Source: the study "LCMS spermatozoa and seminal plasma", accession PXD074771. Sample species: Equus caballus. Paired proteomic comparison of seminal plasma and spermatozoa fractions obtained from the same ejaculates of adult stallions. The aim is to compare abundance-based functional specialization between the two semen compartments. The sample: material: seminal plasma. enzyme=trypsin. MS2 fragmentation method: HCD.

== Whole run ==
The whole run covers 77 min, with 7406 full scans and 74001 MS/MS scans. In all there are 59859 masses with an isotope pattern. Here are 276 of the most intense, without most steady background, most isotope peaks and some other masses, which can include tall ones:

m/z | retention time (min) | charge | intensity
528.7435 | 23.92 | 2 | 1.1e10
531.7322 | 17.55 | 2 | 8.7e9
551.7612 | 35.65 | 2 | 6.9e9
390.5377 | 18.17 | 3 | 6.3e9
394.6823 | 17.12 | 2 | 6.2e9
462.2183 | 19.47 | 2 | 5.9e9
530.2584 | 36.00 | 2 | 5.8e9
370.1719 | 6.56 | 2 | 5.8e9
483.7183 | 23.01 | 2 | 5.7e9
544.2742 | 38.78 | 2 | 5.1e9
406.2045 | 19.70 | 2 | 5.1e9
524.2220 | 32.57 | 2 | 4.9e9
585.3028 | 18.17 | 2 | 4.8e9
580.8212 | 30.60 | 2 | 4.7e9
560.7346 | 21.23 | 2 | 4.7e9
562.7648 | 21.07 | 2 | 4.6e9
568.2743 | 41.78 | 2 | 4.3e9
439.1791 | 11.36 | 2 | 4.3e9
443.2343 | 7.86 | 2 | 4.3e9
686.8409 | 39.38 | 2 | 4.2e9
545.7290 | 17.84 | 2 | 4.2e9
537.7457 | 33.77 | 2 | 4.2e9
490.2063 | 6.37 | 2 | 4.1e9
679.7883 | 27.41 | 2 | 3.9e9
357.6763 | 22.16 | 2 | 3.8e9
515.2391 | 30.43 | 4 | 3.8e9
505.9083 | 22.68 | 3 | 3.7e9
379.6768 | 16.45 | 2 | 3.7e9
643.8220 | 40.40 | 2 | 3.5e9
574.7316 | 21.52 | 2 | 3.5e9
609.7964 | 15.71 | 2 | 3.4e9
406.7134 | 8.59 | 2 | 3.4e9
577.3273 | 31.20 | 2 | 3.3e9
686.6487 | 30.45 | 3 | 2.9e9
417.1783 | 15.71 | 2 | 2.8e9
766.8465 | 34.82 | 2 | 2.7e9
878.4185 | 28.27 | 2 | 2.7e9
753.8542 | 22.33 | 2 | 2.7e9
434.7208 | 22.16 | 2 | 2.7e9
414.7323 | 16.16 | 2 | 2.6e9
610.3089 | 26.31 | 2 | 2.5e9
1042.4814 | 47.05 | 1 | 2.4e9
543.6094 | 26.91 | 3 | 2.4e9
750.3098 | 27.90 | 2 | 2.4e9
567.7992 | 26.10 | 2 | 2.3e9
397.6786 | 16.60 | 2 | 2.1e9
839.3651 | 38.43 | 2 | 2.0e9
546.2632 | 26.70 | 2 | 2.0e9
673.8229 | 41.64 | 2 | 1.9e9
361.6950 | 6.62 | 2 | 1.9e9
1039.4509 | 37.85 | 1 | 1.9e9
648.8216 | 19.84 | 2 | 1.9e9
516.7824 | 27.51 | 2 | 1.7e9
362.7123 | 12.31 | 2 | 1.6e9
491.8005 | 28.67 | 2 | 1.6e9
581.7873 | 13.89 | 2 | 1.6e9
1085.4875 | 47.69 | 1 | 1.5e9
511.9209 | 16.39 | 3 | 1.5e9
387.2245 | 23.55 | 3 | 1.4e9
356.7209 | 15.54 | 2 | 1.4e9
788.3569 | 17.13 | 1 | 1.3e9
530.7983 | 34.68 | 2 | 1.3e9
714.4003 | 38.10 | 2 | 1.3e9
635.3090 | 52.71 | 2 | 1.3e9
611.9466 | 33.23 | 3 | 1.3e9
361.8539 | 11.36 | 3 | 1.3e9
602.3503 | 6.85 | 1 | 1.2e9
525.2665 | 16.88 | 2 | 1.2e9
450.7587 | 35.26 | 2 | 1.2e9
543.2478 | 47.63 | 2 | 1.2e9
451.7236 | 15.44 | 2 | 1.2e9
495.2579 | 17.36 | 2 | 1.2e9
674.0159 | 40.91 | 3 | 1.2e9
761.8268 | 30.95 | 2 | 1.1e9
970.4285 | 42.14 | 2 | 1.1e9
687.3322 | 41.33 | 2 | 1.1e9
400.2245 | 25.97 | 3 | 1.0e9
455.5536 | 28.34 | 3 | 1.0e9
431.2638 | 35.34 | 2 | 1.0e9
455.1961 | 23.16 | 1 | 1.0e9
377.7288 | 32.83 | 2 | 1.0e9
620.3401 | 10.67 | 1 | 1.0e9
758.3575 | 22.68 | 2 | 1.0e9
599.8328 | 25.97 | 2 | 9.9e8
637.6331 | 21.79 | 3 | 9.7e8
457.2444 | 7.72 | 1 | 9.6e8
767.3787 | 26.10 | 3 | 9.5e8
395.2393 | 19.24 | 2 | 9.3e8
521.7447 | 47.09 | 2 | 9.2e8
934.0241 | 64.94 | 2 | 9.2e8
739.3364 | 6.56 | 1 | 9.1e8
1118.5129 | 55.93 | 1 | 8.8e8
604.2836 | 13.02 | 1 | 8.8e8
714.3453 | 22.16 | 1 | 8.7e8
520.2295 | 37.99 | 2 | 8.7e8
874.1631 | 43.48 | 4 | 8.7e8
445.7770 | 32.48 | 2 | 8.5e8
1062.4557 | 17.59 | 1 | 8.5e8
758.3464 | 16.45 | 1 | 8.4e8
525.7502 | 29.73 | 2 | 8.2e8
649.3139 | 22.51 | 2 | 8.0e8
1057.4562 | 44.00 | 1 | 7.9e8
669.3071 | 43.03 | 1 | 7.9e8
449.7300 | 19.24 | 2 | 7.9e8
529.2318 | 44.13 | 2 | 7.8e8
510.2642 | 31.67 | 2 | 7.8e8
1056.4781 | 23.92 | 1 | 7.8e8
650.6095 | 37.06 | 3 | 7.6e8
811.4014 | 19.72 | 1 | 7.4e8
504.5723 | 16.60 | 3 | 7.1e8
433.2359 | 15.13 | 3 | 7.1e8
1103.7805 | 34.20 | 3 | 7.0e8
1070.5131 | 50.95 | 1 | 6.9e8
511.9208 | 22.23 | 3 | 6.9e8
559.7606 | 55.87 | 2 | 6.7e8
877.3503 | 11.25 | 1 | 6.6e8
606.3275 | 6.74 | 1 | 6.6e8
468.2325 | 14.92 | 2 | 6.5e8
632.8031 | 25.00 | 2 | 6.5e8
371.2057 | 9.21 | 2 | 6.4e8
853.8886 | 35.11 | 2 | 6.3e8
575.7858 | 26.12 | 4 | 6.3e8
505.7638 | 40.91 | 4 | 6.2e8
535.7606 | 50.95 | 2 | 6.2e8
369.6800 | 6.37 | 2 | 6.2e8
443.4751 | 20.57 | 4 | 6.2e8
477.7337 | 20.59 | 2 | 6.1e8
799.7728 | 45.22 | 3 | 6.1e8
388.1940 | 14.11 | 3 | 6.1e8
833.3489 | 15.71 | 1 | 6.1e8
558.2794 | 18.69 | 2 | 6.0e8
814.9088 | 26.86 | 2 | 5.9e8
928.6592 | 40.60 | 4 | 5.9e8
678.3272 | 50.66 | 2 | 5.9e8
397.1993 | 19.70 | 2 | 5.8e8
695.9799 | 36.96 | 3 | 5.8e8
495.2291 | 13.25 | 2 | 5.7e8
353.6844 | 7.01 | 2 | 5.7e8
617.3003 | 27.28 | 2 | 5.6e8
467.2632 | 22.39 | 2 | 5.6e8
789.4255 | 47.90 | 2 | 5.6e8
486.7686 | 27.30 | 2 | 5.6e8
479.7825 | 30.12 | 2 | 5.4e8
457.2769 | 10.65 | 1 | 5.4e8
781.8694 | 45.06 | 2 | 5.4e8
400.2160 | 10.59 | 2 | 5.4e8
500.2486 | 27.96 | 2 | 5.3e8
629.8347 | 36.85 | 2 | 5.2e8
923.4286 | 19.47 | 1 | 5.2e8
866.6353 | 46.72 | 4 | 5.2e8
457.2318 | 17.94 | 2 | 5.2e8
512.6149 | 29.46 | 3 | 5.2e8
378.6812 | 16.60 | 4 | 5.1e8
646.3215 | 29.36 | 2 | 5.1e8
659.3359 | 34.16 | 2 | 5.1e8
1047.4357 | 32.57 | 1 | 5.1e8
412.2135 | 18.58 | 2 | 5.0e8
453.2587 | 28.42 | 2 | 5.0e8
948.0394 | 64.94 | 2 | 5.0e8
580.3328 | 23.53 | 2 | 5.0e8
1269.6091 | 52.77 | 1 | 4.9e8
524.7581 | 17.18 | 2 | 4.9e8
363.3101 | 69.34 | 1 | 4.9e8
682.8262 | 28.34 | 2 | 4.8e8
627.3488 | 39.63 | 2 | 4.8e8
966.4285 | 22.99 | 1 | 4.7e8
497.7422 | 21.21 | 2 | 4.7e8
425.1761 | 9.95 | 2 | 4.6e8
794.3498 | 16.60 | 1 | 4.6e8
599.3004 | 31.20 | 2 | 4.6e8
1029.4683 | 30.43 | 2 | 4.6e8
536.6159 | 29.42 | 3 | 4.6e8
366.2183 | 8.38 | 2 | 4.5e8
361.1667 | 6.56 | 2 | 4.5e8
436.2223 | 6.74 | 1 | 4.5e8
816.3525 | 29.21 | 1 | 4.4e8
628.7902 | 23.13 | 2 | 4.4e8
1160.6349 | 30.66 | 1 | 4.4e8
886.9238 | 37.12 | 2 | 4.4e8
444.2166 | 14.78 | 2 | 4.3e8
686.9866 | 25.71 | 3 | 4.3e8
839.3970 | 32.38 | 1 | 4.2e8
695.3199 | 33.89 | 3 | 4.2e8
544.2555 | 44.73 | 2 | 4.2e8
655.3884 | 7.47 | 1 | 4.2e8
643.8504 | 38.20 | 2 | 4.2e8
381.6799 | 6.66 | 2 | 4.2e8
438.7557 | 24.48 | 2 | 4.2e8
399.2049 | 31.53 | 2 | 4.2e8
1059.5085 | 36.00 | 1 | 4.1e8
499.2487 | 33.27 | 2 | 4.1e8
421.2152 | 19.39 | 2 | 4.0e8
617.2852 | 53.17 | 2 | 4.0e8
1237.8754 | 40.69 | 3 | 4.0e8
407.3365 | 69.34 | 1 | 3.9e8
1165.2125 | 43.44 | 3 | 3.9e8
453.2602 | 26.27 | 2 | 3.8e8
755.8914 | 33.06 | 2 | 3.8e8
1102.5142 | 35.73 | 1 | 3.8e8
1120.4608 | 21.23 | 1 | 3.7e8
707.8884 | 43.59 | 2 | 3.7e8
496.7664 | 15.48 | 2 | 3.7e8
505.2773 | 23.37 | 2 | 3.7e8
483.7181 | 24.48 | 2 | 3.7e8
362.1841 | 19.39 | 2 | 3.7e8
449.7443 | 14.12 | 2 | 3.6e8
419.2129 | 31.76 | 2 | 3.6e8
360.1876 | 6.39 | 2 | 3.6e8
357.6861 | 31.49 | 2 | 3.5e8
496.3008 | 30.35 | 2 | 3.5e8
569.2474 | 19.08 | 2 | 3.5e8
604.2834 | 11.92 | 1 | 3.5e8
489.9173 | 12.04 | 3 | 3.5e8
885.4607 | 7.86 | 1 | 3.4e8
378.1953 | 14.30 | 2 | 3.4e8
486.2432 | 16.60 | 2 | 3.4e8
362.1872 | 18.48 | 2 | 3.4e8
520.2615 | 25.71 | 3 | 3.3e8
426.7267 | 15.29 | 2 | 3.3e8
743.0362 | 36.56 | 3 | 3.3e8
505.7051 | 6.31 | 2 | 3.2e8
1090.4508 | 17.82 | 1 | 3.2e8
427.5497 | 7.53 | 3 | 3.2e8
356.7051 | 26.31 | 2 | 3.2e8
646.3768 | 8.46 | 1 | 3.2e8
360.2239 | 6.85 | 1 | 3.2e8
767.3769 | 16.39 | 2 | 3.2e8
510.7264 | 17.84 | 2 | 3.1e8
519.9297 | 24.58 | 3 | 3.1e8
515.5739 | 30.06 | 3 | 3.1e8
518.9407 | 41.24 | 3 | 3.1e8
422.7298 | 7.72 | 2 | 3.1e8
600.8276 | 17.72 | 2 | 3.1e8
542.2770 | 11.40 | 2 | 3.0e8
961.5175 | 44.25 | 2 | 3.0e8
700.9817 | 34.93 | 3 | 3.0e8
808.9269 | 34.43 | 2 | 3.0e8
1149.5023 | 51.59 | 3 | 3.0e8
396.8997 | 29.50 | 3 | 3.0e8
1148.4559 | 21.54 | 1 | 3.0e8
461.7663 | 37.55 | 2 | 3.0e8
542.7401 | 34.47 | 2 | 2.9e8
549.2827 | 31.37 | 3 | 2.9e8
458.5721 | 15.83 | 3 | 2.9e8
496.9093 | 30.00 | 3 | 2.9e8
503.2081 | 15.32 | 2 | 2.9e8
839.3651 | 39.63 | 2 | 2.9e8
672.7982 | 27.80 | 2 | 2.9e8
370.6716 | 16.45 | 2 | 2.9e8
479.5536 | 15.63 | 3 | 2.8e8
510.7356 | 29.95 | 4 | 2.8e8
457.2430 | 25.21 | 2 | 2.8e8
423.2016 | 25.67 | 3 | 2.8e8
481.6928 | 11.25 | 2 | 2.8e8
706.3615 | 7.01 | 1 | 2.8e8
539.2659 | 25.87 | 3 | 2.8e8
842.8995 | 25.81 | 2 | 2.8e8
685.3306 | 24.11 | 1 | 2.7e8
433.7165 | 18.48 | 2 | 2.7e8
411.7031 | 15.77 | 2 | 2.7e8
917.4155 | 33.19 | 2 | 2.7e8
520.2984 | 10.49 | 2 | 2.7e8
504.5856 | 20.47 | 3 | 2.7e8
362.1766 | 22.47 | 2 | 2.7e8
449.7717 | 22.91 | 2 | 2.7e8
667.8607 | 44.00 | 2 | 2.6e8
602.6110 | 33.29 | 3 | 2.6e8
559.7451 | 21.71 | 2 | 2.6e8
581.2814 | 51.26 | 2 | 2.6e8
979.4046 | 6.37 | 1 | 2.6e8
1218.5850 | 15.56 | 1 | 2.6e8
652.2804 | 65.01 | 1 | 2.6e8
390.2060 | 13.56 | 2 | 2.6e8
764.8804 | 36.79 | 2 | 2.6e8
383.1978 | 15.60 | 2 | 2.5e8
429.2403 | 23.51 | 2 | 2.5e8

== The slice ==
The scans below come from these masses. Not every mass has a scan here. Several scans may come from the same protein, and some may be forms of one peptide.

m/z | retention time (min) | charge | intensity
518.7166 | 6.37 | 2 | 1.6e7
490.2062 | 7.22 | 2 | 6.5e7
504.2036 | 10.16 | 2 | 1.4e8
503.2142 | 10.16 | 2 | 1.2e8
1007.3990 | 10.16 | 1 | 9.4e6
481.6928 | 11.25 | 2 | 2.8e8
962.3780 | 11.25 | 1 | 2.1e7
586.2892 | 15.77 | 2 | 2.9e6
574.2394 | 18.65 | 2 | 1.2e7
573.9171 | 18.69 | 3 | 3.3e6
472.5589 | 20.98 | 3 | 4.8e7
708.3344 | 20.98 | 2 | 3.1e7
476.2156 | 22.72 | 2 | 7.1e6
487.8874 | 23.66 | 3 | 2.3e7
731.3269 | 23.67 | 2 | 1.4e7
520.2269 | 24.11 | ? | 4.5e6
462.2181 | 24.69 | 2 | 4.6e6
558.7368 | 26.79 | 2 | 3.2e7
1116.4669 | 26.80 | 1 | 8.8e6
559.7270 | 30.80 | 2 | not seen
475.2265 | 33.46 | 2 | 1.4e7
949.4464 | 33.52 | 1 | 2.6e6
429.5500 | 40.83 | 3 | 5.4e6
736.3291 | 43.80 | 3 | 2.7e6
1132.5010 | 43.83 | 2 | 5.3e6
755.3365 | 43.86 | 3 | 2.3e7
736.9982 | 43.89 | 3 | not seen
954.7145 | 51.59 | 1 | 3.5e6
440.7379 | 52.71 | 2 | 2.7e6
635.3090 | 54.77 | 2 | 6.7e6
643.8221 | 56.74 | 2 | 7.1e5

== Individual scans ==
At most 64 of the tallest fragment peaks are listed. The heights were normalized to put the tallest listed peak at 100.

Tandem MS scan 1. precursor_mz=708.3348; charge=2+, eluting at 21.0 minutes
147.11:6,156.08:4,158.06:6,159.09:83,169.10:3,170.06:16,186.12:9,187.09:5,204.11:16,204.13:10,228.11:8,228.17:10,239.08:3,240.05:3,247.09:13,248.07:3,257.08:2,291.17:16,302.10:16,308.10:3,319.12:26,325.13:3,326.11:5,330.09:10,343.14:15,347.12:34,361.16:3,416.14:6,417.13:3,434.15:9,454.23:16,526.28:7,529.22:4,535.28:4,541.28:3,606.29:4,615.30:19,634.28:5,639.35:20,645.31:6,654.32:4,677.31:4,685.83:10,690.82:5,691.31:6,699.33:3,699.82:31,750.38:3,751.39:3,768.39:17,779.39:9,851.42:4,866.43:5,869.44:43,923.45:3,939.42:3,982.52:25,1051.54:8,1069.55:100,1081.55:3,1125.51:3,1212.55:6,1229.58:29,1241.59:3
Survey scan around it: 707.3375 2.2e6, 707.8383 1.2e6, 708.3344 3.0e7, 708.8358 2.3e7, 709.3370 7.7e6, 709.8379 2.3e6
Explained peaks: y1+ (147.11); Imm-W (159.09); y2-H2O+ (186.12); y2+ (204.13); y3+ (291.17); a2+ (319.12); C(cam)SL-H2O internal (343.14); b2+ (347.12); C(cam)SL internal (361.16); b3-H2O+ (416.14); b3+ (434.15); y4+ (454.23); y9-H2O++ (526.28); b4-H2O+ (529.22); y9++ (535.28); y10-H2O++ (606.29); y10++ (615.30); y5+ (639.35); p-H2O++ (699.33); p-NH3++ (699.82); y6-H2O+ (750.38); y6+ (768.39); y7-H2O+ (851.42); y7+ (869.44); y8+ (982.52); y9-H2O+ (1051.54); y9+ (1069.55); b8+ (1125.51); y10+ (1229.58)
Rank 1: WC(cam)SLTEK(cam)YSGK (0.75)
Source protein: Fibronectin type-II domain-containing protein (LOC100070087, A0A3Q2HNU3), if the peptide is right

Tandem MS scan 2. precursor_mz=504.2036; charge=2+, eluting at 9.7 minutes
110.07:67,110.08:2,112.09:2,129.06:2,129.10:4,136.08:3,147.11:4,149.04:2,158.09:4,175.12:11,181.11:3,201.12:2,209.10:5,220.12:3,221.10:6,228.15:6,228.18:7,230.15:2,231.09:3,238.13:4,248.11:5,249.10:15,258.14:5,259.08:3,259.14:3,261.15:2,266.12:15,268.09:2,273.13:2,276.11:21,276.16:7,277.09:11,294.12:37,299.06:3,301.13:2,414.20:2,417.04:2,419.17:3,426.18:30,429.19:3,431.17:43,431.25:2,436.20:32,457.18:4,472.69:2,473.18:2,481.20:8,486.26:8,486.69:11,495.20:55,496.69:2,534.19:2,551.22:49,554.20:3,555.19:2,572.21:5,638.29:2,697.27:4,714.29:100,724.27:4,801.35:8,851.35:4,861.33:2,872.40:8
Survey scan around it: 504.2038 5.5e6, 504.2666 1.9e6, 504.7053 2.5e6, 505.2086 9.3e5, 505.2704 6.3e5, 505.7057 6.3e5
Explained peaks: Imm-H (110.07); Imm-R-NH3 (112.09); a1+ (129.06); Imm-Y (136.08); y1-NH3+ (158.09); y1+ (175.12); y2-NH3+ (259.14); a2+ (266.12); HY-CO internal (273.13); b2-H2O+ (276.11); b2-NH3+ (277.09); b2+ (294.12); HY internal (301.13); y3-NH3+ (419.17); y6++ (426.18); a3+ (429.19); y3+ (436.20); b3+ (457.18); p-H2O++ (495.20); y4-NH3+ (534.19); y4+ (551.22); b4-H2O+ (554.20); b4-NH3+ (555.19); b4+ (572.21); y5+ (714.29); y6+ (851.35)
Rank 1: (fo)-QHYDC(cam)TR (0.90)
Source protein: Fibronectin type-II domain-containing protein (LOC100070087, A0A3Q2HNU3)

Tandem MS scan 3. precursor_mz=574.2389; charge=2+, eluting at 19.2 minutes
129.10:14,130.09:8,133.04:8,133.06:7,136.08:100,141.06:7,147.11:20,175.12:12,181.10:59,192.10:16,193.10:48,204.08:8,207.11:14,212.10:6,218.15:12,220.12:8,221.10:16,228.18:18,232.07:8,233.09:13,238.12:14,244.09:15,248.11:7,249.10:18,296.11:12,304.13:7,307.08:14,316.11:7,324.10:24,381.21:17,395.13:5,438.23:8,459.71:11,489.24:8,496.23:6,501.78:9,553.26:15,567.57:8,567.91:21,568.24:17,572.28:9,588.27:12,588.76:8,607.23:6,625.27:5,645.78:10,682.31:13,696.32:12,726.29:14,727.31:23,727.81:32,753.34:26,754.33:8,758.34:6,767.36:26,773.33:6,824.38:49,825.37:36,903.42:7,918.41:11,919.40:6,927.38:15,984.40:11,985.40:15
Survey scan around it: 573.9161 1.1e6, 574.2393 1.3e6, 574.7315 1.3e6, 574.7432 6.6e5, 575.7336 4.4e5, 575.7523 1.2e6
Explained peaks: y1-H2O+ (129.10); y1-NH3+ (130.09); Imm-C(cam) (133.04); Imm-Y (136.08); y1+ (147.11); y2+ (218.15); a2+ (296.11); b2+ (324.10); y3+ (381.21); b3+ (395.13); y4+ (553.26); y5+ (682.31); y6+ (753.34); y7+ (824.38); y8+ (984.40)
Rank 1: YC(cam)AAED(cam)YAK (0.50); else YC(cam)AAE(cam)DYAK (0.25)
The peaks do not settle the modification site.
Source protein: Fibronectin type-II domain-containing protein (LOC100070087, A0A3Q2HNU3), if the peptide is right

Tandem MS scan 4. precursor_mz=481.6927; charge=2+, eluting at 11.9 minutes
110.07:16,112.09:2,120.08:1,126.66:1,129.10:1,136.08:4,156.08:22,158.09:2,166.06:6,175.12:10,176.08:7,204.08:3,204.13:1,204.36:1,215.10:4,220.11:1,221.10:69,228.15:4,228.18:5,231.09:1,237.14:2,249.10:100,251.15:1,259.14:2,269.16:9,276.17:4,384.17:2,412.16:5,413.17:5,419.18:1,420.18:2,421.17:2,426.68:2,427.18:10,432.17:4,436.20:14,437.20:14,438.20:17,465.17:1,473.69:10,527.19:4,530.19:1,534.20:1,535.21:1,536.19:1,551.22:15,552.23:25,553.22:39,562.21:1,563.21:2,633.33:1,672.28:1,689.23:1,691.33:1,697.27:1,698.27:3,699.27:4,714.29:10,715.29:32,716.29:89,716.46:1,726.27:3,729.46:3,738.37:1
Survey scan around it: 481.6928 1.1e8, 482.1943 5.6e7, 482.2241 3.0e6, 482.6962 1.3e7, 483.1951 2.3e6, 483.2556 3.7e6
Relative to scan 2, this peptide measures about 45.02 Da lighter. The peaks in common include scan 2's y1+, y3+, y4+ and y5+. Shifted by that mass: that scan's b2+ to 249.10, b3+ to 412.16, b4+ to 527.19.
Explained peaks: Imm-H (110.07); Imm-R-NH3 (112.09); Imm-Y (136.08); y1-NH3+ (158.09); y1+ (175.12); a2+ (221.10); b2-H2O+ (231.09); b2+ (249.10); y2-NH3+ (259.14); y2+ (276.17); a3+ (384.17); b3+ (412.16); y3+ (436.20); b4+ (527.19); y4-NH3+ (534.20); y4+ (551.22); y5-NH3+ (697.27); y5+ (714.29)
Rank 1: (pyro)-QHYDC(cam)TR (0.99)
Source protein: Fibronectin type-II domain-containing protein (LOC100070087, A0A3Q2HNU3)

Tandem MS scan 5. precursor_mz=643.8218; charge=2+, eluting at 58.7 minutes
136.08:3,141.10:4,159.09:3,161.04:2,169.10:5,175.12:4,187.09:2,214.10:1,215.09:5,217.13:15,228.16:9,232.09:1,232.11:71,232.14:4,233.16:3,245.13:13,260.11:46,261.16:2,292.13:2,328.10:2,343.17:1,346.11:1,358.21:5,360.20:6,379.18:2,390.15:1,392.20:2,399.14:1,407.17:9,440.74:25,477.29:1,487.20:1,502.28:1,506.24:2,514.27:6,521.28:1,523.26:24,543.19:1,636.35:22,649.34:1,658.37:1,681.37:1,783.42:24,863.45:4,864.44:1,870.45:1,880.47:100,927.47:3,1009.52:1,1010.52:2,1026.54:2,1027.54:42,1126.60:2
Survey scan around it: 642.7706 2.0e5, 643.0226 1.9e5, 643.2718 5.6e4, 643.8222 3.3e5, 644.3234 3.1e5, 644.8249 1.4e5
Explained peaks: Imm-Y (136.08); y1+ (175.12); FP-CO internal (217.13); a2+ (232.11); y2+ (232.14); FI-CO internal (233.16); FP internal (245.13); b2+ (260.11); FI internal (261.16); YQ internal (292.13); y3-NH3+ (343.17); PFI internal (358.21); y3+ (360.20); a3+ (379.18); FPF internal (392.20); b3+ (407.17); y7++ (440.74); y4-NH3+ (506.24); y8++ (514.27); PFIY internal (521.28); y4+ (523.26); y5+ (636.35); PFIYQ internal (649.34); y6+ (783.42); y7+ (880.47); y8+ (1027.54); y9+ (1126.60)
Rank 1: C(cam)VFPFIYQGR (0.99)
Source protein: Fibronectin type-II domain-containing protein (LOC100070087, A0A3Q2HNU3)

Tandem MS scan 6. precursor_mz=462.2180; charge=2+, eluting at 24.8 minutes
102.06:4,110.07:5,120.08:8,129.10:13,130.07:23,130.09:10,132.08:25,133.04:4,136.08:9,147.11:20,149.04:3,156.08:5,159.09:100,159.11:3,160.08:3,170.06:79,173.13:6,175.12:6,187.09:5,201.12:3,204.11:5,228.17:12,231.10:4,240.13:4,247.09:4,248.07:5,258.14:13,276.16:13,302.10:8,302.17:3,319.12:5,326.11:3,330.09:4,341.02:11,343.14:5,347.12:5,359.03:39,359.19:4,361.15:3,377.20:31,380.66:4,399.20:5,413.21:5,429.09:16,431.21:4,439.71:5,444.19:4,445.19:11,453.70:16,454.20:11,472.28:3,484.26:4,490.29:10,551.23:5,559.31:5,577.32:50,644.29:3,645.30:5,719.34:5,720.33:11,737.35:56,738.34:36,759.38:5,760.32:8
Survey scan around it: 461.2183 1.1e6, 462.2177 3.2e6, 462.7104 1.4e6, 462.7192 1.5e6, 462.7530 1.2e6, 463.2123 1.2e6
Explained peaks: Imm-E (102.06); y1-H2O+ (129.10); y1-NH3+ (130.09); Imm-C(cam) (133.04); y1+ (147.11); Imm-W (159.09); SL-CO internal (173.13); SL internal (201.12); TE internal (231.10); C(cam)S internal (248.07); y2-H2O+ (258.14); y2+ (276.16); SLT internal (302.17); a2+ (319.12); C(cam)SL-H2O internal (343.14); b2+ (347.12); y3-H2O+ (359.19); C(cam)SL internal (361.15); y3+ (377.20); p-NH3++ (453.70); y4-H2O+ (472.28); y4+ (490.29); y5-H2O+ (559.31); y5+ (577.32); y6-H2O+ (719.34); y6-NH3+ (720.33); y6+ (737.35)
Rank 1: WC(cam)SLTEK (0.99)
Source protein: Fibronectin type-II domain-containing protein (LOC100070087, A0A3Q2HNU3)

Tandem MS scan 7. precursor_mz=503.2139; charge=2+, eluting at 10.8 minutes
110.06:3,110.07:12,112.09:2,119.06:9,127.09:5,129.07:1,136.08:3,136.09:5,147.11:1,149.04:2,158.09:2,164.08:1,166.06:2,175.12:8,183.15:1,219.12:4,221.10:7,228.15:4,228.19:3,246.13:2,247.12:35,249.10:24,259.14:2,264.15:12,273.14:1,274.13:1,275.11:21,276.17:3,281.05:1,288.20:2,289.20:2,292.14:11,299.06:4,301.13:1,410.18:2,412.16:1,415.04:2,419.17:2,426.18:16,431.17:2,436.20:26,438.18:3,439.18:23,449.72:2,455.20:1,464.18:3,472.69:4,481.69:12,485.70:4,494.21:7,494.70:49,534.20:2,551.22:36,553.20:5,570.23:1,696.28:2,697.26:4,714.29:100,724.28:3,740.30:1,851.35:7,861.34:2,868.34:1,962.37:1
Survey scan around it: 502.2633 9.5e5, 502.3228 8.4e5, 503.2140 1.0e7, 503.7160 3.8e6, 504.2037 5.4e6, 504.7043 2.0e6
Against scan 2, this peptide measures about 1.98 Da lighter. The peaks in common include scan 2's y1+, y3+, y4+, y5+, y6+ and y6++. Moved by the same mass: that scan's b2+ to 292.14, b3+ to 455.20, b4+ to 570.23.
Explained peaks: Imm-H (110.07); Imm-R-NH3 (112.09); a1+ (127.09); Imm-Y (136.08); y1-NH3+ (158.09); y1+ (175.12); y2-NH3+ (259.14); a2+ (264.15); HY-CO internal (273.14); b2-H2O+ (274.13); b2-NH3+ (275.11); y2+ (276.17); b2+ (292.14); HY internal (301.13); y3-NH3+ (419.17); y6++ (426.18); y3+ (436.20); b3-NH3+ (438.18); b3+ (455.20); p-H2O++ (494.21); p-NH3++ (494.70); y4-NH3+ (534.20); y4+ (551.22); b4-NH3+ (553.20); b4+ (570.23); y5-H2O+ (696.28); y5-NH3+ (697.26); y5+ (714.29); y6+ (851.35)
Rank 1: (+26)-QHYDC(cam)TR (0.80)
Source protein: Fibronectin type-II domain-containing protein (LOC100070087, A0A3Q2HNU3), if the peptide is right

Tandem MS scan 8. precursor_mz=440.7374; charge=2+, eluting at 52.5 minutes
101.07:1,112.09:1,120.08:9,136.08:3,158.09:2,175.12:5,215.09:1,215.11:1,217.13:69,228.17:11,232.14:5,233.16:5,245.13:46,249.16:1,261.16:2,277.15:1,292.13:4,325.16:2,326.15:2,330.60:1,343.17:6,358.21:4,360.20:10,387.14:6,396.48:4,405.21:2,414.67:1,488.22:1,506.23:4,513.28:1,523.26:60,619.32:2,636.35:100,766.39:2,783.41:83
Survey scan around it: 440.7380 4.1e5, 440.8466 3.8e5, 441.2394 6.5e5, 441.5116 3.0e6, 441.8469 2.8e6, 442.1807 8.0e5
Against scan 5, this peptide measures about 406.17 Da lighter. Shared peaks include that scan's y1+, y2+, y3+, y4+, y5+ and y6+.
Explained peaks: Imm-Q (101.07); Imm-R-NH3 (112.09); Imm-F (120.08); Imm-Y (136.08); y1-NH3+ (158.09); y1+ (175.12); y2-NH3+ (215.11); a2+ (217.13); y2+ (232.14); FI-CO internal (233.16); b2+ (245.13); IY-CO internal (249.16); FI internal (261.16); IY internal (277.15); YQ internal (292.13); y3-NH3+ (343.17); b3+ (358.21); y3+ (360.20); IYQ internal (405.21); y4-NH3+ (506.23); y4+ (523.26); y5-NH3+ (619.32); y5+ (636.35); y6-NH3+ (766.39); y6+ (783.41)
Rank 1: PFIYQGR (0.99)
Source protein: Fibronectin type-II domain-containing protein (LOC100070087, A0A3Q2HNU3)

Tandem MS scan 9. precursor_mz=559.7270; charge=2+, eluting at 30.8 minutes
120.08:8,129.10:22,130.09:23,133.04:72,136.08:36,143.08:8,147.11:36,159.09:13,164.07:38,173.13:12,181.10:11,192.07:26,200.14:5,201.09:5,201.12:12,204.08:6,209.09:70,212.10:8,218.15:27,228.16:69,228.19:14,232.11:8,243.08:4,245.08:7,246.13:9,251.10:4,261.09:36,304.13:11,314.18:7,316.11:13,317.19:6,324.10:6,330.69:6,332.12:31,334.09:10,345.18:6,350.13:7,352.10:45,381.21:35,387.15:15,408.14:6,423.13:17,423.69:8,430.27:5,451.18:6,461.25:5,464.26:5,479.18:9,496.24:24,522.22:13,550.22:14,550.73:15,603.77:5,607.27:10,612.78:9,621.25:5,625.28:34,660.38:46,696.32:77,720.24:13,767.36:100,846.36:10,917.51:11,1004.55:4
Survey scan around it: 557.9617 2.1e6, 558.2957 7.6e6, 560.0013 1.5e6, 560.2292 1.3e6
Explained peaks: y1-H2O+ (129.10); y1-NH3+ (130.09); Imm-C(cam) (133.04); Imm-Y (136.08); AA internal (143.08); y1+ (147.11); a1+ (164.07); b1+ (192.07); y2-H2O+ (200.14); AE internal (201.09); y2-NH3+ (201.12); y2+ (218.15); ED internal (245.08); AED internal (316.11); a2+ (324.10); b2-H2O+ (334.09); DYA internal (350.13); b2+ (352.10); y3+ (381.21); AAED internal (387.15); EDY internal (408.14); b3+ (423.13); AEDY internal (479.18); y4+ (496.24); p-H2O++ (550.73); y5-H2O+ (607.27); y5+ (625.28); y6+ (696.32); b6-H2O+ (720.24); y7+ (767.36)
Rank 1: (fo)-YC(cam)AAEDYAK (0.90)
Source protein: Fibronectin type-II domain-containing protein (LOC100070087, A0A3Q2HNU3)

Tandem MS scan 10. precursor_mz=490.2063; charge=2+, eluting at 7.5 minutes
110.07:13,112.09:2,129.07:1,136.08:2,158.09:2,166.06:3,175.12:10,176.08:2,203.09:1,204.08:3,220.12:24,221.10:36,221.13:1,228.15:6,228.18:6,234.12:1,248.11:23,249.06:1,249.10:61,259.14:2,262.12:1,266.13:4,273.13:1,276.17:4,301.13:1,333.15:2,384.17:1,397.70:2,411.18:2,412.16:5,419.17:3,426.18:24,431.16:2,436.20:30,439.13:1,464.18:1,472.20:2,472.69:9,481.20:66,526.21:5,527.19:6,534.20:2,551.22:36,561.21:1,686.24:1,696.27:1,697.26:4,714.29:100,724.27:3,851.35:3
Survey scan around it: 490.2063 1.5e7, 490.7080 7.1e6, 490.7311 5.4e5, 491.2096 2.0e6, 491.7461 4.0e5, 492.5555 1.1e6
Against scan 4, the neutral mass is about 17.03 Da heavier. Recurring here: scan 4's y1+, y2+, y3+, y4+ and y5+. Moved by the same mass: that scan's b2+ to 266.13.
Explained peaks: Imm-H (110.07); Imm-R-NH3 (112.09); Imm-Y (136.08); y1-NH3+ (158.09); y1+ (175.12); b2-H2O+ (248.11); b2-NH3+ (249.10); y2-NH3+ (259.14); b2+ (266.13); HY-CO internal (273.13); y2+ (276.17); HY internal (301.13); b3-H2O+ (411.18); b3-NH3+ (412.16); y3-NH3+ (419.17); y6++ (426.18); y3+ (436.20); YDC(cam) internal (439.13); p-H2O++ (481.20); b4-H2O+ (526.21); b4-NH3+ (527.19); y4-NH3+ (534.20); y4+ (551.22); b5-H2O+ (686.24); y5-H2O+ (696.27); y5-NH3+ (697.26); y5+ (714.29); y6+ (851.35)
Rank 1: QHYDC(cam)TR (0.99)
Source protein: Fibronectin type-II domain-containing protein (LOC100070087, A0A3Q2HNU3)

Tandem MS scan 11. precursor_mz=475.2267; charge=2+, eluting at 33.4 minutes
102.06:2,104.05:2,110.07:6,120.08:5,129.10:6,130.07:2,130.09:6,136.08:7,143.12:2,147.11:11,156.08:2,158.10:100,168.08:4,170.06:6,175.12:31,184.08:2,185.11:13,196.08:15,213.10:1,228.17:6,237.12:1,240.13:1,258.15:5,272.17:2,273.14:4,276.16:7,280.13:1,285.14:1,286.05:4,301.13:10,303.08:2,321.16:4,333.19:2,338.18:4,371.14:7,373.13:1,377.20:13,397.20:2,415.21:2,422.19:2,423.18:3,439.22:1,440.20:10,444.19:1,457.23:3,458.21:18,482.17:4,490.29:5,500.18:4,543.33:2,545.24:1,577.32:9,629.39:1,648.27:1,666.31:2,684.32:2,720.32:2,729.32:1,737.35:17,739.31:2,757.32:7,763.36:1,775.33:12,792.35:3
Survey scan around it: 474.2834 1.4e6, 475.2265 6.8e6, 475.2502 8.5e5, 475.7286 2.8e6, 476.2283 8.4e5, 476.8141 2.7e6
Relative to scan 6, the neutral mass is about 26.02 Da heavier. The peaks in common include scan 6's y1+, y2+, y3+, y4+, y5+ and y6+. Shifted by that mass: that scan's b2+ to 373.13.
Explained peaks: Imm-E (102.06); y1-H2O+ (129.10); y1-NH3+ (130.09); y1+ (147.11); a1+ (185.11); b1+ (213.10); y2-H2O+ (258.15); y2+ (276.16); b2+ (373.13); y3+ (377.20); y4+ (490.29); y5+ (577.32); y6-NH3+ (720.32); y6+ (737.35)
Rank 1: (+26)-WC(cam)SLTEK (0.85)
Source protein: Fibronectin type-II domain-containing protein (LOC100070087, A0A3Q2HNU3)

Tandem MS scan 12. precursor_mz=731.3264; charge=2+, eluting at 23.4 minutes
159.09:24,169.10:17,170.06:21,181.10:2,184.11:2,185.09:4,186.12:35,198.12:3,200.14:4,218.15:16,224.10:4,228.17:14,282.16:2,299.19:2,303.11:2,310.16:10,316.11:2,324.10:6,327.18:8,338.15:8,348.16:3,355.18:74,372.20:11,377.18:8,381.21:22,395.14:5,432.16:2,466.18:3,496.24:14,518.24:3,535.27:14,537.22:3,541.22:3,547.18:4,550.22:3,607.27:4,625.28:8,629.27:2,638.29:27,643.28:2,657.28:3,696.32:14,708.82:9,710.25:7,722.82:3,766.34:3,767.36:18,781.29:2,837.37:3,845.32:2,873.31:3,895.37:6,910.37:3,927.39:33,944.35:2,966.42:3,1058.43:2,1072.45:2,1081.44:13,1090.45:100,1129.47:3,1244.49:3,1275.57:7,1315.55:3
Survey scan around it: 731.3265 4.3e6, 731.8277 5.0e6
Compared with scan 9, the neutral mass is about 343.20 Da heavier. Recurring here: that scan's y2+, y3+, y4+, y5+, y6+ and y7+. Shifted by that mass: scan 9's b1+ to 535.27 (b3+ here), b3+ to 766.34 (b5+ here).
Explained peaks: Imm-W (159.09); y2-H2O+ (200.14); y2+ (218.15); C(cam)AA internal (303.11); AED internal (316.11); YC(cam) internal (324.10); b2-NH3+ (355.18); b2+ (372.20); y3+ (381.21); YC(cam)A internal (395.14); C(cam)AAE internal (432.16); YC(cam)AA internal (466.18); y4+ (496.24); b3-NH3+ (518.24); b3+ (535.27); y9-NH3++ (537.22); b8++ (541.22); y5+ (625.28); y10++ (638.29); y6+ (696.32); p-NH3++ (722.82); b5+ (766.34); y7+ (767.36); b6+ (837.37); y8-NH3+ (910.37); y8+ (927.39); b7+ (966.42); b8+ (1081.44); y9+ (1090.45); b9+ (1244.49); y10+ (1275.57); b10+ (1315.55)
Rank 1: WK(cam)YC(cam)AAEDYAK (0.90)
Source protein: Fibronectin type-II domain-containing protein (LOC100070087, A0A3Q2HNU3)

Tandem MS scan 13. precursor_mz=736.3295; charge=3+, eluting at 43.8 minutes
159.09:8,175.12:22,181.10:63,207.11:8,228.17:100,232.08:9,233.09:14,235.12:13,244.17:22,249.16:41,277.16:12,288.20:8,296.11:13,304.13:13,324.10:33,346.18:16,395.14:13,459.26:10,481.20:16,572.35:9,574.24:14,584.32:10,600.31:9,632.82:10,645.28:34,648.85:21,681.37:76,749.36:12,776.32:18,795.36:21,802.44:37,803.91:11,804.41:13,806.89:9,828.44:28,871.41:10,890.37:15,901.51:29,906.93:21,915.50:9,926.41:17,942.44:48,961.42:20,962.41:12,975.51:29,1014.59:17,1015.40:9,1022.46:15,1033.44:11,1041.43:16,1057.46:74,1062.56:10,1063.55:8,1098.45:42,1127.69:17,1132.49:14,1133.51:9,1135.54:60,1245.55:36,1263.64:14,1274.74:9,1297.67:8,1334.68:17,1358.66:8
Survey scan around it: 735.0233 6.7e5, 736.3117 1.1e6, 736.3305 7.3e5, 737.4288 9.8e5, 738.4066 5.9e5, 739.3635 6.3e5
Explained peaks: y1+ (175.12); a2+ (296.11); b2+ (324.10); b3+ (395.14); y4+ (584.32); y5+ (681.37); y12++ (806.89); y6+ (828.44); y13++ (871.41); y14++ (906.93); b15-H2O++ (926.41); y15++ (942.44); y7+ (975.51); y16++ (1022.46); y8+ (1135.54); y9+ (1263.64); y10+ (1334.68)
Rank 1: YC(cam)AAEDYAKC(cam)FFPFVYR (0.99)
Source protein: Fibronectin type-II domain-containing protein (LOC100070087, A0A3Q2HNU3)

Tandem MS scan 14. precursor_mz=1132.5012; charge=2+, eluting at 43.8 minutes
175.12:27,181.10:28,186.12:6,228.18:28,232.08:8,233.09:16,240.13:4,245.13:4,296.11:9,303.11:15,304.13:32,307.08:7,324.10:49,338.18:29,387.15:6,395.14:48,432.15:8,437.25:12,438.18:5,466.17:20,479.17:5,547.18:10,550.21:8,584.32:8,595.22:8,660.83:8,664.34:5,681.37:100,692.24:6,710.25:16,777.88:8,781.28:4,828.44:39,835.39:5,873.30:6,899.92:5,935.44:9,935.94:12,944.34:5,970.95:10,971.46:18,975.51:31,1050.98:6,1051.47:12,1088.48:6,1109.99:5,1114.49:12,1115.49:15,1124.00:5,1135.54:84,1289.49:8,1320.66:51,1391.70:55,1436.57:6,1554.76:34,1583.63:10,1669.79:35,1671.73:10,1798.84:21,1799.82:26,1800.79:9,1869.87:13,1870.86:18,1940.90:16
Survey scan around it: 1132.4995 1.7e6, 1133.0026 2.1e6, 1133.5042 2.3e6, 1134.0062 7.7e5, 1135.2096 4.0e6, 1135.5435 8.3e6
Relative to scan 13, this peptide measures about 57.02 Da heavier. Shared peaks include scan 13's b2+, b3+, y1+, y4+, y5+, y6+, y7+ and y8+. Shifted by that mass, divided by the ion's charge: scan 13's y9+ to 1320.66, y10+ to 1391.70, y12++ to 835.39, y13++ to 899.92, y14++ to 935.44.
Explained peaks: y1+ (175.12); C(cam)A internal (232.08); FP internal (245.13); a2+ (296.11); C(cam)AA internal (303.11); b2+ (324.10); y2+ (338.18); AAED internal (387.15); b3+ (395.14); C(cam)AAE internal (432.15); y3+ (437.25); a4+ (438.18); b4+ (466.17); y4+ (584.32); b5+ (595.22); y9++ (660.83); y5-NH3+ (664.34); y5+ (681.37); b6-H2O+ (692.24); b6+ (710.25); y11++ (777.88); y6+ (828.44); y12++ (835.39); b7+ (873.30); y13++ (899.92); y14++ (935.44); y14++ 13C (935.94); b8+ (944.34); y15++ (970.95); y15++ 13C (971.46); y7+ (975.51); y16++ (1050.98); y8+ (1135.54); b10+ (1289.49); y9+ (1320.66); y10+ (1391.70); b11+ (1436.57); y11+ (1554.76); b12+ (1583.63); y12+ (1669.79); y13+ (1798.84); y14+ (1869.87); y14+ 13C (1870.86); y15+ (1940.90)
Rank 1: YC(cam)AAEDYAK(cam)C(cam)FFPFVYR (0.90)
Source protein: Fibronectin type-II domain-containing protein (LOC100070087, A0A3Q2HNU3)

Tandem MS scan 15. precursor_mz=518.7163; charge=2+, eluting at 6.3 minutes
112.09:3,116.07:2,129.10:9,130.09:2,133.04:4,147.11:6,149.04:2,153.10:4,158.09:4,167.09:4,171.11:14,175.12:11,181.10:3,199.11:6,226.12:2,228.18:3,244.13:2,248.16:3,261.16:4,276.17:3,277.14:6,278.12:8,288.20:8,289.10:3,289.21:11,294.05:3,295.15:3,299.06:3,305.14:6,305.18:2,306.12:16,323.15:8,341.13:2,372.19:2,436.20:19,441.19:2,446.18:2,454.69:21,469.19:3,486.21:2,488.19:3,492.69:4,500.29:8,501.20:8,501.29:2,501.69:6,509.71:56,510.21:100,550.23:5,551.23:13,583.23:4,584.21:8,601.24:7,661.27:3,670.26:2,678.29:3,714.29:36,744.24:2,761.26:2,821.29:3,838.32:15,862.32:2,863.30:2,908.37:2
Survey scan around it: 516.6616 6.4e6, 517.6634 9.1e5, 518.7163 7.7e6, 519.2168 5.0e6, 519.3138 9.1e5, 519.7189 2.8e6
Compared with scan 10, the neutral mass is about 57.02 Da heavier. The peaks in common include scan 10's y1+, y2+, y3+, y4+ and y5+. Moved by the same mass, divided by the ion's charge: that scan's b2+ to 323.15, y6+ to 908.37, y6++ to 454.69.
Explained peaks: Imm-R-NH3 (112.09); Imm-C(cam) (133.04); y1-NH3+ (158.09); y1+ (175.12); y2+ (276.17); a2+ (295.15); b2-H2O+ (305.14); b2-NH3+ (306.12); b2+ (323.15); y3+ (436.20); y6-NH3++ (446.18); y6++ (454.69); b3-NH3+ (469.19); b3+ (486.21); p-H2O++ (509.71); p-NH3++ (510.21); y4+ (551.23); b4-H2O+ (583.23); b4-NH3+ (584.21); b4+ (601.24); y5+ (714.29); b5-NH3+ (744.24); b5+ (761.26); b6+ (862.32); y6+ (908.37)
Rank 1: QH(cam)YDC(cam)TR (0.90)
Source protein: Fibronectin type-II domain-containing protein (LOC100070087, A0A3Q2HNU3)

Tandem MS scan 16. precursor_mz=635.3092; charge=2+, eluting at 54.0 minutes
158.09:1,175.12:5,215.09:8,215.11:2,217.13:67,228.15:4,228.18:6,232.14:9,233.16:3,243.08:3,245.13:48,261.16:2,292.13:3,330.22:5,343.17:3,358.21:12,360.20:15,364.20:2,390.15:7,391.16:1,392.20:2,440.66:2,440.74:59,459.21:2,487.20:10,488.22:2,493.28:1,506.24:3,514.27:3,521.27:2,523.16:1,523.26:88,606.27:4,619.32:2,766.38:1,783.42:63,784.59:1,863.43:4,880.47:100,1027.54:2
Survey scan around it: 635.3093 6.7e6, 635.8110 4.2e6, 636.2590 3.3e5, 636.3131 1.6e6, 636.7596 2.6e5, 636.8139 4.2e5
Relative to scan 5, the neutral mass is about 17.03 Da lighter. The peaks in common include scan 5's y2+, y3+, y4+, y6+, y7+, y7++, y8+ and y8++. Shifted by that mass: that scan's b2+ to 243.08, b3+ to 390.15.
Explained peaks: y1-NH3+ (158.09); y1+ (175.12); a2+ (215.09); y2-NH3+ (215.11); FP-CO internal (217.13); y2+ (232.14); FI-CO internal (233.16); b2+ (243.08); FP internal (245.13); FI internal (261.16); YQ internal (292.13); y3-NH3+ (343.17); PFI internal (358.21); y3+ (360.20); b3+ (390.15); y7++ (440.74); a4+ (459.21); b4+ (487.20); y4-NH3+ (506.24); y8++ (514.27); PFIY internal (521.27); y4+ (523.26); y5-NH3+ (619.32); y6-NH3+ (766.38); y6+ (783.42); y7+ (880.47); y8+ (1027.54)
Rank 1: C(pyrocam)VFPFIYQGR (0.75)
Source protein: Fibronectin type-II domain-containing protein (LOC100070087, A0A3Q2HNU3), if the peptide is right

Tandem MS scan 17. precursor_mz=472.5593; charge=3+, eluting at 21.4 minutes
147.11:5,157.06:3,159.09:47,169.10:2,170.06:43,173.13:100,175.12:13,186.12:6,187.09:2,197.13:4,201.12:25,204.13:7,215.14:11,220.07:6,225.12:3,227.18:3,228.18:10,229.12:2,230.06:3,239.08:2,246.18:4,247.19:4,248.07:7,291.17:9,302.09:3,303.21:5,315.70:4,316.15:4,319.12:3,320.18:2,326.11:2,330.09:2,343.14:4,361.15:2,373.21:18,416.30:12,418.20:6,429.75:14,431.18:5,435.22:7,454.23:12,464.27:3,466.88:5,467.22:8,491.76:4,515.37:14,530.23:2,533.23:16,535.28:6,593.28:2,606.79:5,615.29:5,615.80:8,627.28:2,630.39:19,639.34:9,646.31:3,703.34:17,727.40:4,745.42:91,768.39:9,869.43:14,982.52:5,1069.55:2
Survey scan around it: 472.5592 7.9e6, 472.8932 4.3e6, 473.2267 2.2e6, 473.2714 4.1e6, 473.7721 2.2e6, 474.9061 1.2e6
Against scan 6, the neutral mass is about 492.23 Da heavier. Recurring here: scan 6's y1+. Moved by the same mass: that scan's y2+ to 768.39 (y6+ here), y3+ to 869.43 (y7+ here), y4+ to 982.52 (y8+ here), y5+ to 1069.55 (y9+ here).
Explained peaks: y1+ (147.11); Imm-W (159.09); y2-H2O+ (186.12); y2+ (204.13); y3+ (291.17); a2+ (319.12); y5++ (320.18); C(cam)SL-H2O internal (343.14); C(cam)SL internal (361.15); y7++ (435.22); y4+ (454.23); p-NH3+++ (466.88); p-NH3+++ 13C (467.22); y8++ (491.76); y9++ (535.28); y10-NH3++ (606.79); y10++ (615.29); y5+ (639.34); y6+ (768.39); y7+ (869.43); y8+ (982.52); y9+ (1069.55)
Rank 1: WC(cam)SLTEK(cam)YSGK (0.90)
Source protein: Fibronectin type-II domain-containing protein (LOC100070087, A0A3Q2HNU3)

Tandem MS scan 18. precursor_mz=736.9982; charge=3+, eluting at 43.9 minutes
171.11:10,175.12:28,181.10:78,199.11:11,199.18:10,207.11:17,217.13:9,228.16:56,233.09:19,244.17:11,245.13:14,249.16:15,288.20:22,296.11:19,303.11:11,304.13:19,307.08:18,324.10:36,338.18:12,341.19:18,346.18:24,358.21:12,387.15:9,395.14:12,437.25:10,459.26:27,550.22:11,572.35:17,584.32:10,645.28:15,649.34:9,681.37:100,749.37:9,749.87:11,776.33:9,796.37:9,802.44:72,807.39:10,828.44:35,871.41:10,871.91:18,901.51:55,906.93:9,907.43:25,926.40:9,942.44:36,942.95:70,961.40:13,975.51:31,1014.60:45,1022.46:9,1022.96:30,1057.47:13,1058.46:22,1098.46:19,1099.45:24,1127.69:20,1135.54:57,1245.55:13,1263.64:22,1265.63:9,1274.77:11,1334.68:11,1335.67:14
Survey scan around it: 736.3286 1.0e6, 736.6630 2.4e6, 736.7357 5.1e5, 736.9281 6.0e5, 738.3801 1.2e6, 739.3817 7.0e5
Explained peaks: y1+ (175.12); a2+ (296.11); C(cam)AA internal (303.11); b2+ (324.10); y2+ (338.18); y5++ (341.19); b3+ (395.14); y3+ (437.25); y4+ (584.32); y5+ (681.37); y11++ (749.37); y6+ (828.44); y13++ (871.41); y13++ 13C (871.91); y14++ (906.93); y14++ 13C (907.43); b15-H2O++ (926.40); y15++ (942.44); y15++ 13C (942.95); y7+ (975.51); y16++ (1022.46); y16++ 13C (1022.96); y8+ (1135.54); y9+ (1263.64); y10+ (1334.68)
Rank 1: YC(cam)AAEDYAKC(cam)FFPFVYR via the M+2 peak (0.99)
Source protein: Fibronectin type-II domain-containing protein (LOC100070087, A0A3Q2HNU3)

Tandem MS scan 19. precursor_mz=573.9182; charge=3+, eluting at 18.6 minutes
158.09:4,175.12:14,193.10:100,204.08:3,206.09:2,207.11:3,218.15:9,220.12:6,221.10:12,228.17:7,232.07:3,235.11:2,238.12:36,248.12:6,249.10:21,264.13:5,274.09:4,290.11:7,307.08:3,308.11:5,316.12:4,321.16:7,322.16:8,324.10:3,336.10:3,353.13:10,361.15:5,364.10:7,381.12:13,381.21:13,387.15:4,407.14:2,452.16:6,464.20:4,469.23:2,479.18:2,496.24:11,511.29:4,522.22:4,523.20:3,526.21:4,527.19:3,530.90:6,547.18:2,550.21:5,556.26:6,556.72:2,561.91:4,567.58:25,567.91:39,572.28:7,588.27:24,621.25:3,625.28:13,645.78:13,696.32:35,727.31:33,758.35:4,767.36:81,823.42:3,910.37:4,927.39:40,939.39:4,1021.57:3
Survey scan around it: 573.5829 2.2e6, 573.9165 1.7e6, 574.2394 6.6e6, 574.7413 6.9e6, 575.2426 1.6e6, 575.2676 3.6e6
Explained peaks: y1-NH3+ (158.09); y1+ (175.12); b3-H2O++ (206.09); b2-H2O+ (248.12); b2-NH3+ (249.10); y2-NH3+ (321.16); b4-H2O+ (526.21); b4-NH3+ (527.19); y12+++ (530.90); p-H2O+++ (567.58); p-NH3+++ (567.91); y4+ (572.28); y9++ (588.27); y10++ (645.78); y11++ (727.31); y6+ (758.35)
Rank 1: QHYDC(cam)TRADSFYR via the M+1 peak (0.99)
Source protein: Fibronectin type-II domain-containing protein (LOC100070087, A0A3Q2HNU3)

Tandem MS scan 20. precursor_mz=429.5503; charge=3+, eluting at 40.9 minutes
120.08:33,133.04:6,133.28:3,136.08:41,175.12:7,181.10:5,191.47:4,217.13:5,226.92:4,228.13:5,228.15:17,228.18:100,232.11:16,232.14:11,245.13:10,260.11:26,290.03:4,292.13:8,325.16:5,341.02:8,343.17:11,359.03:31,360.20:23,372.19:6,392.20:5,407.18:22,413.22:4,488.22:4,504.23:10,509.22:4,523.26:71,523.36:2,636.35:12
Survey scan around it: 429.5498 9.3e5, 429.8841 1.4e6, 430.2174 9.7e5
The same neutral mass as scan 5, in a different charge state, but 18 min earlier. Shared peaks include that scan's b2+, b3+, y1+, y2+, y3+, y4+ and y5+.
Explained peaks: Imm-F (120.08); a1+ (133.04); Imm-Y (136.08); y1+ (175.12); FP-CO internal (217.13); a2+ (232.11); y2+ (232.14); FP internal (245.13); b2+ (260.11); YQ internal (292.13); y3-NH3+ (343.17); y3+ (360.20); b3+ (407.18); b4+ (504.23); y4+ (523.26); y5+ (636.35)
Rank 1: C(cam)VFPFIYQGR (0.99)
Source protein: Fibronectin type-II domain-containing protein (LOC100070087, A0A3Q2HNU3)

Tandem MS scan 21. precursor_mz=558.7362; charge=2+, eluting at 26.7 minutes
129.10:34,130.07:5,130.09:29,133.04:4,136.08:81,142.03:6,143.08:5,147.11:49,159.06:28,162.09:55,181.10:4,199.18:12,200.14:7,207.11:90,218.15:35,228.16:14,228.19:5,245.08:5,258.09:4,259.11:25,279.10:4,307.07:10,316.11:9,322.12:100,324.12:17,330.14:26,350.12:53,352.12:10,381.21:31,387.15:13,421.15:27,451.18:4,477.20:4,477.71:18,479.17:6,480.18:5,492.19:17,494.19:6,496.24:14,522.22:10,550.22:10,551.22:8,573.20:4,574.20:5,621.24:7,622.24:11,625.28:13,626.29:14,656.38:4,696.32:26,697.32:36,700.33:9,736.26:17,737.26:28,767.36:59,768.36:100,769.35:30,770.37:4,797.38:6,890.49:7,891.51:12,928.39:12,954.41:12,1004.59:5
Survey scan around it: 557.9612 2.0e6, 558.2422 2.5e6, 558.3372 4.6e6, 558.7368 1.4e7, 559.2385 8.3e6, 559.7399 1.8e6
Relative to scan 9, this peptide measures about 1.98 Da lighter. Recurring here: scan 9's y1+, y2+, y3+, y4+, y5+, y6+ and y7+. Shifted by that mass: that scan's b2+ to 350.12, b3+ to 421.15.
Explained peaks: y1-H2O+ (129.10); y1-NH3+ (130.09); Imm-C(cam) (133.04); Imm-Y (136.08); AA internal (143.08); y1+ (147.11); a1+ (162.09); y2-H2O+ (200.14); y2+ (218.15); ED internal (245.08); DY internal (279.10); AED internal (316.11); a2+ (322.12); b2+ (350.12); y3+ (381.21); AAED internal (387.15); b3+ (421.15); b4+ (492.19); y4+ (496.24); p-NH3++ (550.22); b5+ (621.24); y5+ (625.28); y6+ (696.32); b6+ (736.26); y7+ (767.36)
Rank 1: (+26)-YC(cam)AAEDYAK (0.90)
Source protein: Fibronectin type-II domain-containing protein (LOC100070087, A0A3Q2HNU3)

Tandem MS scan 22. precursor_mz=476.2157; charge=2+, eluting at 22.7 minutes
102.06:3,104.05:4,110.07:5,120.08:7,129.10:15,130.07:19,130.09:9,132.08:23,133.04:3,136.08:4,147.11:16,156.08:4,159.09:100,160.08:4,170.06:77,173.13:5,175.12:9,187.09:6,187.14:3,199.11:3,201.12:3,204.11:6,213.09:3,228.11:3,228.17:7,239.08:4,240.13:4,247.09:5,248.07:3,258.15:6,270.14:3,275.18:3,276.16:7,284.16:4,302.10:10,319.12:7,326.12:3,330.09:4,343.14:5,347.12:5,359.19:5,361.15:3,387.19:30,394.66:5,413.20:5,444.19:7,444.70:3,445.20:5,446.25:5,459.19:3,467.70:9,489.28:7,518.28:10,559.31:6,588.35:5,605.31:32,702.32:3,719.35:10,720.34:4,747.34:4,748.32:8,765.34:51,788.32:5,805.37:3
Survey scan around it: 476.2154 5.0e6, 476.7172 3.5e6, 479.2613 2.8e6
Against scan 6, the neutral mass is about 28.00 Da heavier. Shared peaks include scan 6's b2+, y1+ and y2+. Shifted by that mass: scan 6's y4+ to 518.28, y5+ to 605.31, y6+ to 765.34.
Explained peaks: Imm-E (102.06); y1-H2O+ (129.10); y1-NH3+ (130.09); Imm-C(cam) (133.04); y1+ (147.11); Imm-W (159.09); SL-CO internal (173.13); SL internal (201.12); y2-H2O+ (258.15); y2+ (276.16); a2+ (319.12); b2+ (347.12); C(cam)SL internal (361.15); y3-H2O+ (387.19); p-NH3++ (467.70); y4+ (518.28); y5+ (605.31); y6-H2O+ (747.34); y6-NH3+ (748.32); y6+ (765.34)
Rank 1: WC(cam)SLT(fo)EK (0.85)
Source protein: Fibronectin type-II domain-containing protein (LOC100070087, A0A3Q2HNU3)

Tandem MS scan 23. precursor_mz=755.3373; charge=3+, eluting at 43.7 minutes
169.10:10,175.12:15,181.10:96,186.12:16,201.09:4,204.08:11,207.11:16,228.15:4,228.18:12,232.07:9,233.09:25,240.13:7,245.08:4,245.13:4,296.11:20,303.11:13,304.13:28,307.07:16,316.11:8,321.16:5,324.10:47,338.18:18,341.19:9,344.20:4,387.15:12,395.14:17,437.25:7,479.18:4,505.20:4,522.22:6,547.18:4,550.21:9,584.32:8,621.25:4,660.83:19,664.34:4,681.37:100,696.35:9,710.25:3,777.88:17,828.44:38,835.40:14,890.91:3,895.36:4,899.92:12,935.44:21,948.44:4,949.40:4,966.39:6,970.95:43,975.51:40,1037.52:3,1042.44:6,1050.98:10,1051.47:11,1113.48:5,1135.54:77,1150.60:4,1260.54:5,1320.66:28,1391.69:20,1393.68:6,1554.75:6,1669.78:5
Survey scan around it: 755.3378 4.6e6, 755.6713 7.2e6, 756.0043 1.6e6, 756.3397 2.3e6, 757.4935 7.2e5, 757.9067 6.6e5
Same neutral mass as scan 14, at another charge and at about the same time. Recurring here: scan 14's y11+, y11++, y12+, y12++, y13++, y14++, y15++ and y16++.
Explained peaks: y1+ (175.12); AE internal (201.09); C(cam)A-CO internal (204.08); C(cam)A internal (232.07); ED internal (245.08); FP internal (245.13); a2+ (296.11); C(cam)AA internal (303.11); AED internal (316.11); y2-NH3+ (321.16); b2+ (324.10); y2+ (338.18); y5++ (341.19); PFV internal (344.20); AAED internal (387.15); b3+ (395.14); y3+ (437.25); AEDY internal (479.18); y4+ (584.32); y9++ (660.83); y5-NH3+ (664.34); y5+ (681.37); y10++ (696.35); y11++ (777.88); y6+ (828.44); y12++ (835.40); y13-H2O++ (890.91); y13++ (899.92); y14++ (935.44); y15++ (970.95); y7+ (975.51); y16++ (1050.98); y8+ (1135.54); y9+ (1320.66); y10+ (1391.69); y11+ (1554.75); y12+ (1669.78)
Rank 1: YC(cam)AAEDYAK(cam)C(cam)FFPFVYR (0.90)
Source protein: Fibronectin type-II domain-containing protein (LOC100070087, A0A3Q2HNU3)

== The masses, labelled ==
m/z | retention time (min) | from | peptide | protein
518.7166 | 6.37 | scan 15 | QH(cam)YDC(cam)TR | Fibronectin type-II domain-containing protein (A0A3Q2HNU3)
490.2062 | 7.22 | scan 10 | QHYDC(cam)TR | Fibronectin type-II domain-containing protein (A0A3Q2HNU3)
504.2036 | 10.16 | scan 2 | (fo)-QHYDC(cam)TR | Fibronectin type-II domain-containing protein (A0A3Q2HNU3)
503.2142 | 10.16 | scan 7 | (+26)-QHYDC(cam)TR (uncertain) | Fibronectin type-II domain-containing protein (A0A3Q2HNU3), if the peptide is right
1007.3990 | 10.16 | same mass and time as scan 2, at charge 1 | (fo)-QHYDC(cam)TR | Fibronectin type-II domain-containing protein (A0A3Q2HNU3)
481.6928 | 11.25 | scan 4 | (pyro)-QHYDC(cam)TR | Fibronectin type-II domain-containing protein (A0A3Q2HNU3)
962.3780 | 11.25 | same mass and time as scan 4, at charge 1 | (pyro)-QHYDC(cam)TR | Fibronectin type-II domain-containing protein (A0A3Q2HNU3)
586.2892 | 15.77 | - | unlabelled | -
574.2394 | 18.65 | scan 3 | YC(cam)AAED(cam)YAK (only a guess) | Fibronectin type-II domain-containing protein (A0A3Q2HNU3), if the peptide is right
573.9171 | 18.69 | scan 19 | QHYDC(cam)TRADSFYR via the M+1 peak | Fibronectin type-II domain-containing protein (A0A3Q2HNU3)
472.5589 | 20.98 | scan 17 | WC(cam)SLTEK(cam)YSGK | Fibronectin type-II domain-containing protein (A0A3Q2HNU3)
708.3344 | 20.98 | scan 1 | WC(cam)SLTEK(cam)YSGK (uncertain) | Fibronectin type-II domain-containing protein (A0A3Q2HNU3), if the peptide is right
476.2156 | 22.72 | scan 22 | WC(cam)SLT(fo)EK | Fibronectin type-II domain-containing protein (A0A3Q2HNU3)
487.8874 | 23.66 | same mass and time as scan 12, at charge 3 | WK(cam)YC(cam)AAEDYAK | Fibronectin type-II domain-containing protein (A0A3Q2HNU3)
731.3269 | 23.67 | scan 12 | WK(cam)YC(cam)AAEDYAK | Fibronectin type-II domain-containing protein (A0A3Q2HNU3)
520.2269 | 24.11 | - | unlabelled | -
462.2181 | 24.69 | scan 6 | WC(cam)SLTEK | Fibronectin type-II domain-containing protein (A0A3Q2HNU3)
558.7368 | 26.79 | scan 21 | (+26)-YC(cam)AAEDYAK | Fibronectin type-II domain-containing protein (A0A3Q2HNU3)
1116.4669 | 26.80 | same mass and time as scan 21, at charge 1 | (+26)-YC(cam)AAEDYAK | Fibronectin type-II domain-containing protein (A0A3Q2HNU3)
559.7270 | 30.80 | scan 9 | (fo)-YC(cam)AAEDYAK | Fibronectin type-II domain-containing protein (A0A3Q2HNU3)
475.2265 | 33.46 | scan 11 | (+26)-WC(cam)SLTEK | Fibronectin type-II domain-containing protein (A0A3Q2HNU3)
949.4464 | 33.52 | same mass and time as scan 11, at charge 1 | (+26)-WC(cam)SLTEK | Fibronectin type-II domain-containing protein (A0A3Q2HNU3)
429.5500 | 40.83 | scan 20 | C(cam)VFPFIYQGR | Fibronectin type-II domain-containing protein (A0A3Q2HNU3)
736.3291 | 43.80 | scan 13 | YC(cam)AAEDYAKC(cam)FFPFVYR | Fibronectin type-II domain-containing protein (A0A3Q2HNU3)
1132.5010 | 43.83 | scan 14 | YC(cam)AAEDYAK(cam)C(cam)FFPFVYR | Fibronectin type-II domain-containing protein (A0A3Q2HNU3)
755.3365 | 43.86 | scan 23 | YC(cam)AAEDYAK(cam)C(cam)FFPFVYR | Fibronectin type-II domain-containing protein (A0A3Q2HNU3)
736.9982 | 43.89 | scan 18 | YC(cam)AAEDYAKC(cam)FFPFVYR via the M+2 peak | Fibronectin type-II domain-containing protein (A0A3Q2HNU3)
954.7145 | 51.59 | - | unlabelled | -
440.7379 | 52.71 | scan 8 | PFIYQGR | Fibronectin type-II domain-containing protein (A0A3Q2HNU3)
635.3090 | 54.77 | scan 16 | C(pyrocam)VFPFIYQGR (uncertain) | Fibronectin type-II domain-containing protein (A0A3Q2HNU3), if the peptide is right
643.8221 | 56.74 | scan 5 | C(cam)VFPFIYQGR | Fibronectin type-II domain-containing protein (A0A3Q2HNU3)

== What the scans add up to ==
- Scans 2, 4, 5, 6, 8, 9, 10, 11, 12, 13, 14, 15, 17, 18, 19, 20, 21, 22 and 23: 9 peptides of Fibronectin type-II domain-containing protein (LOC100070087, A0A3Q2HNU3). These scans cover residues 44-96 of its 131 residues. Scans 1, 3, 7 and 16 may belong here too.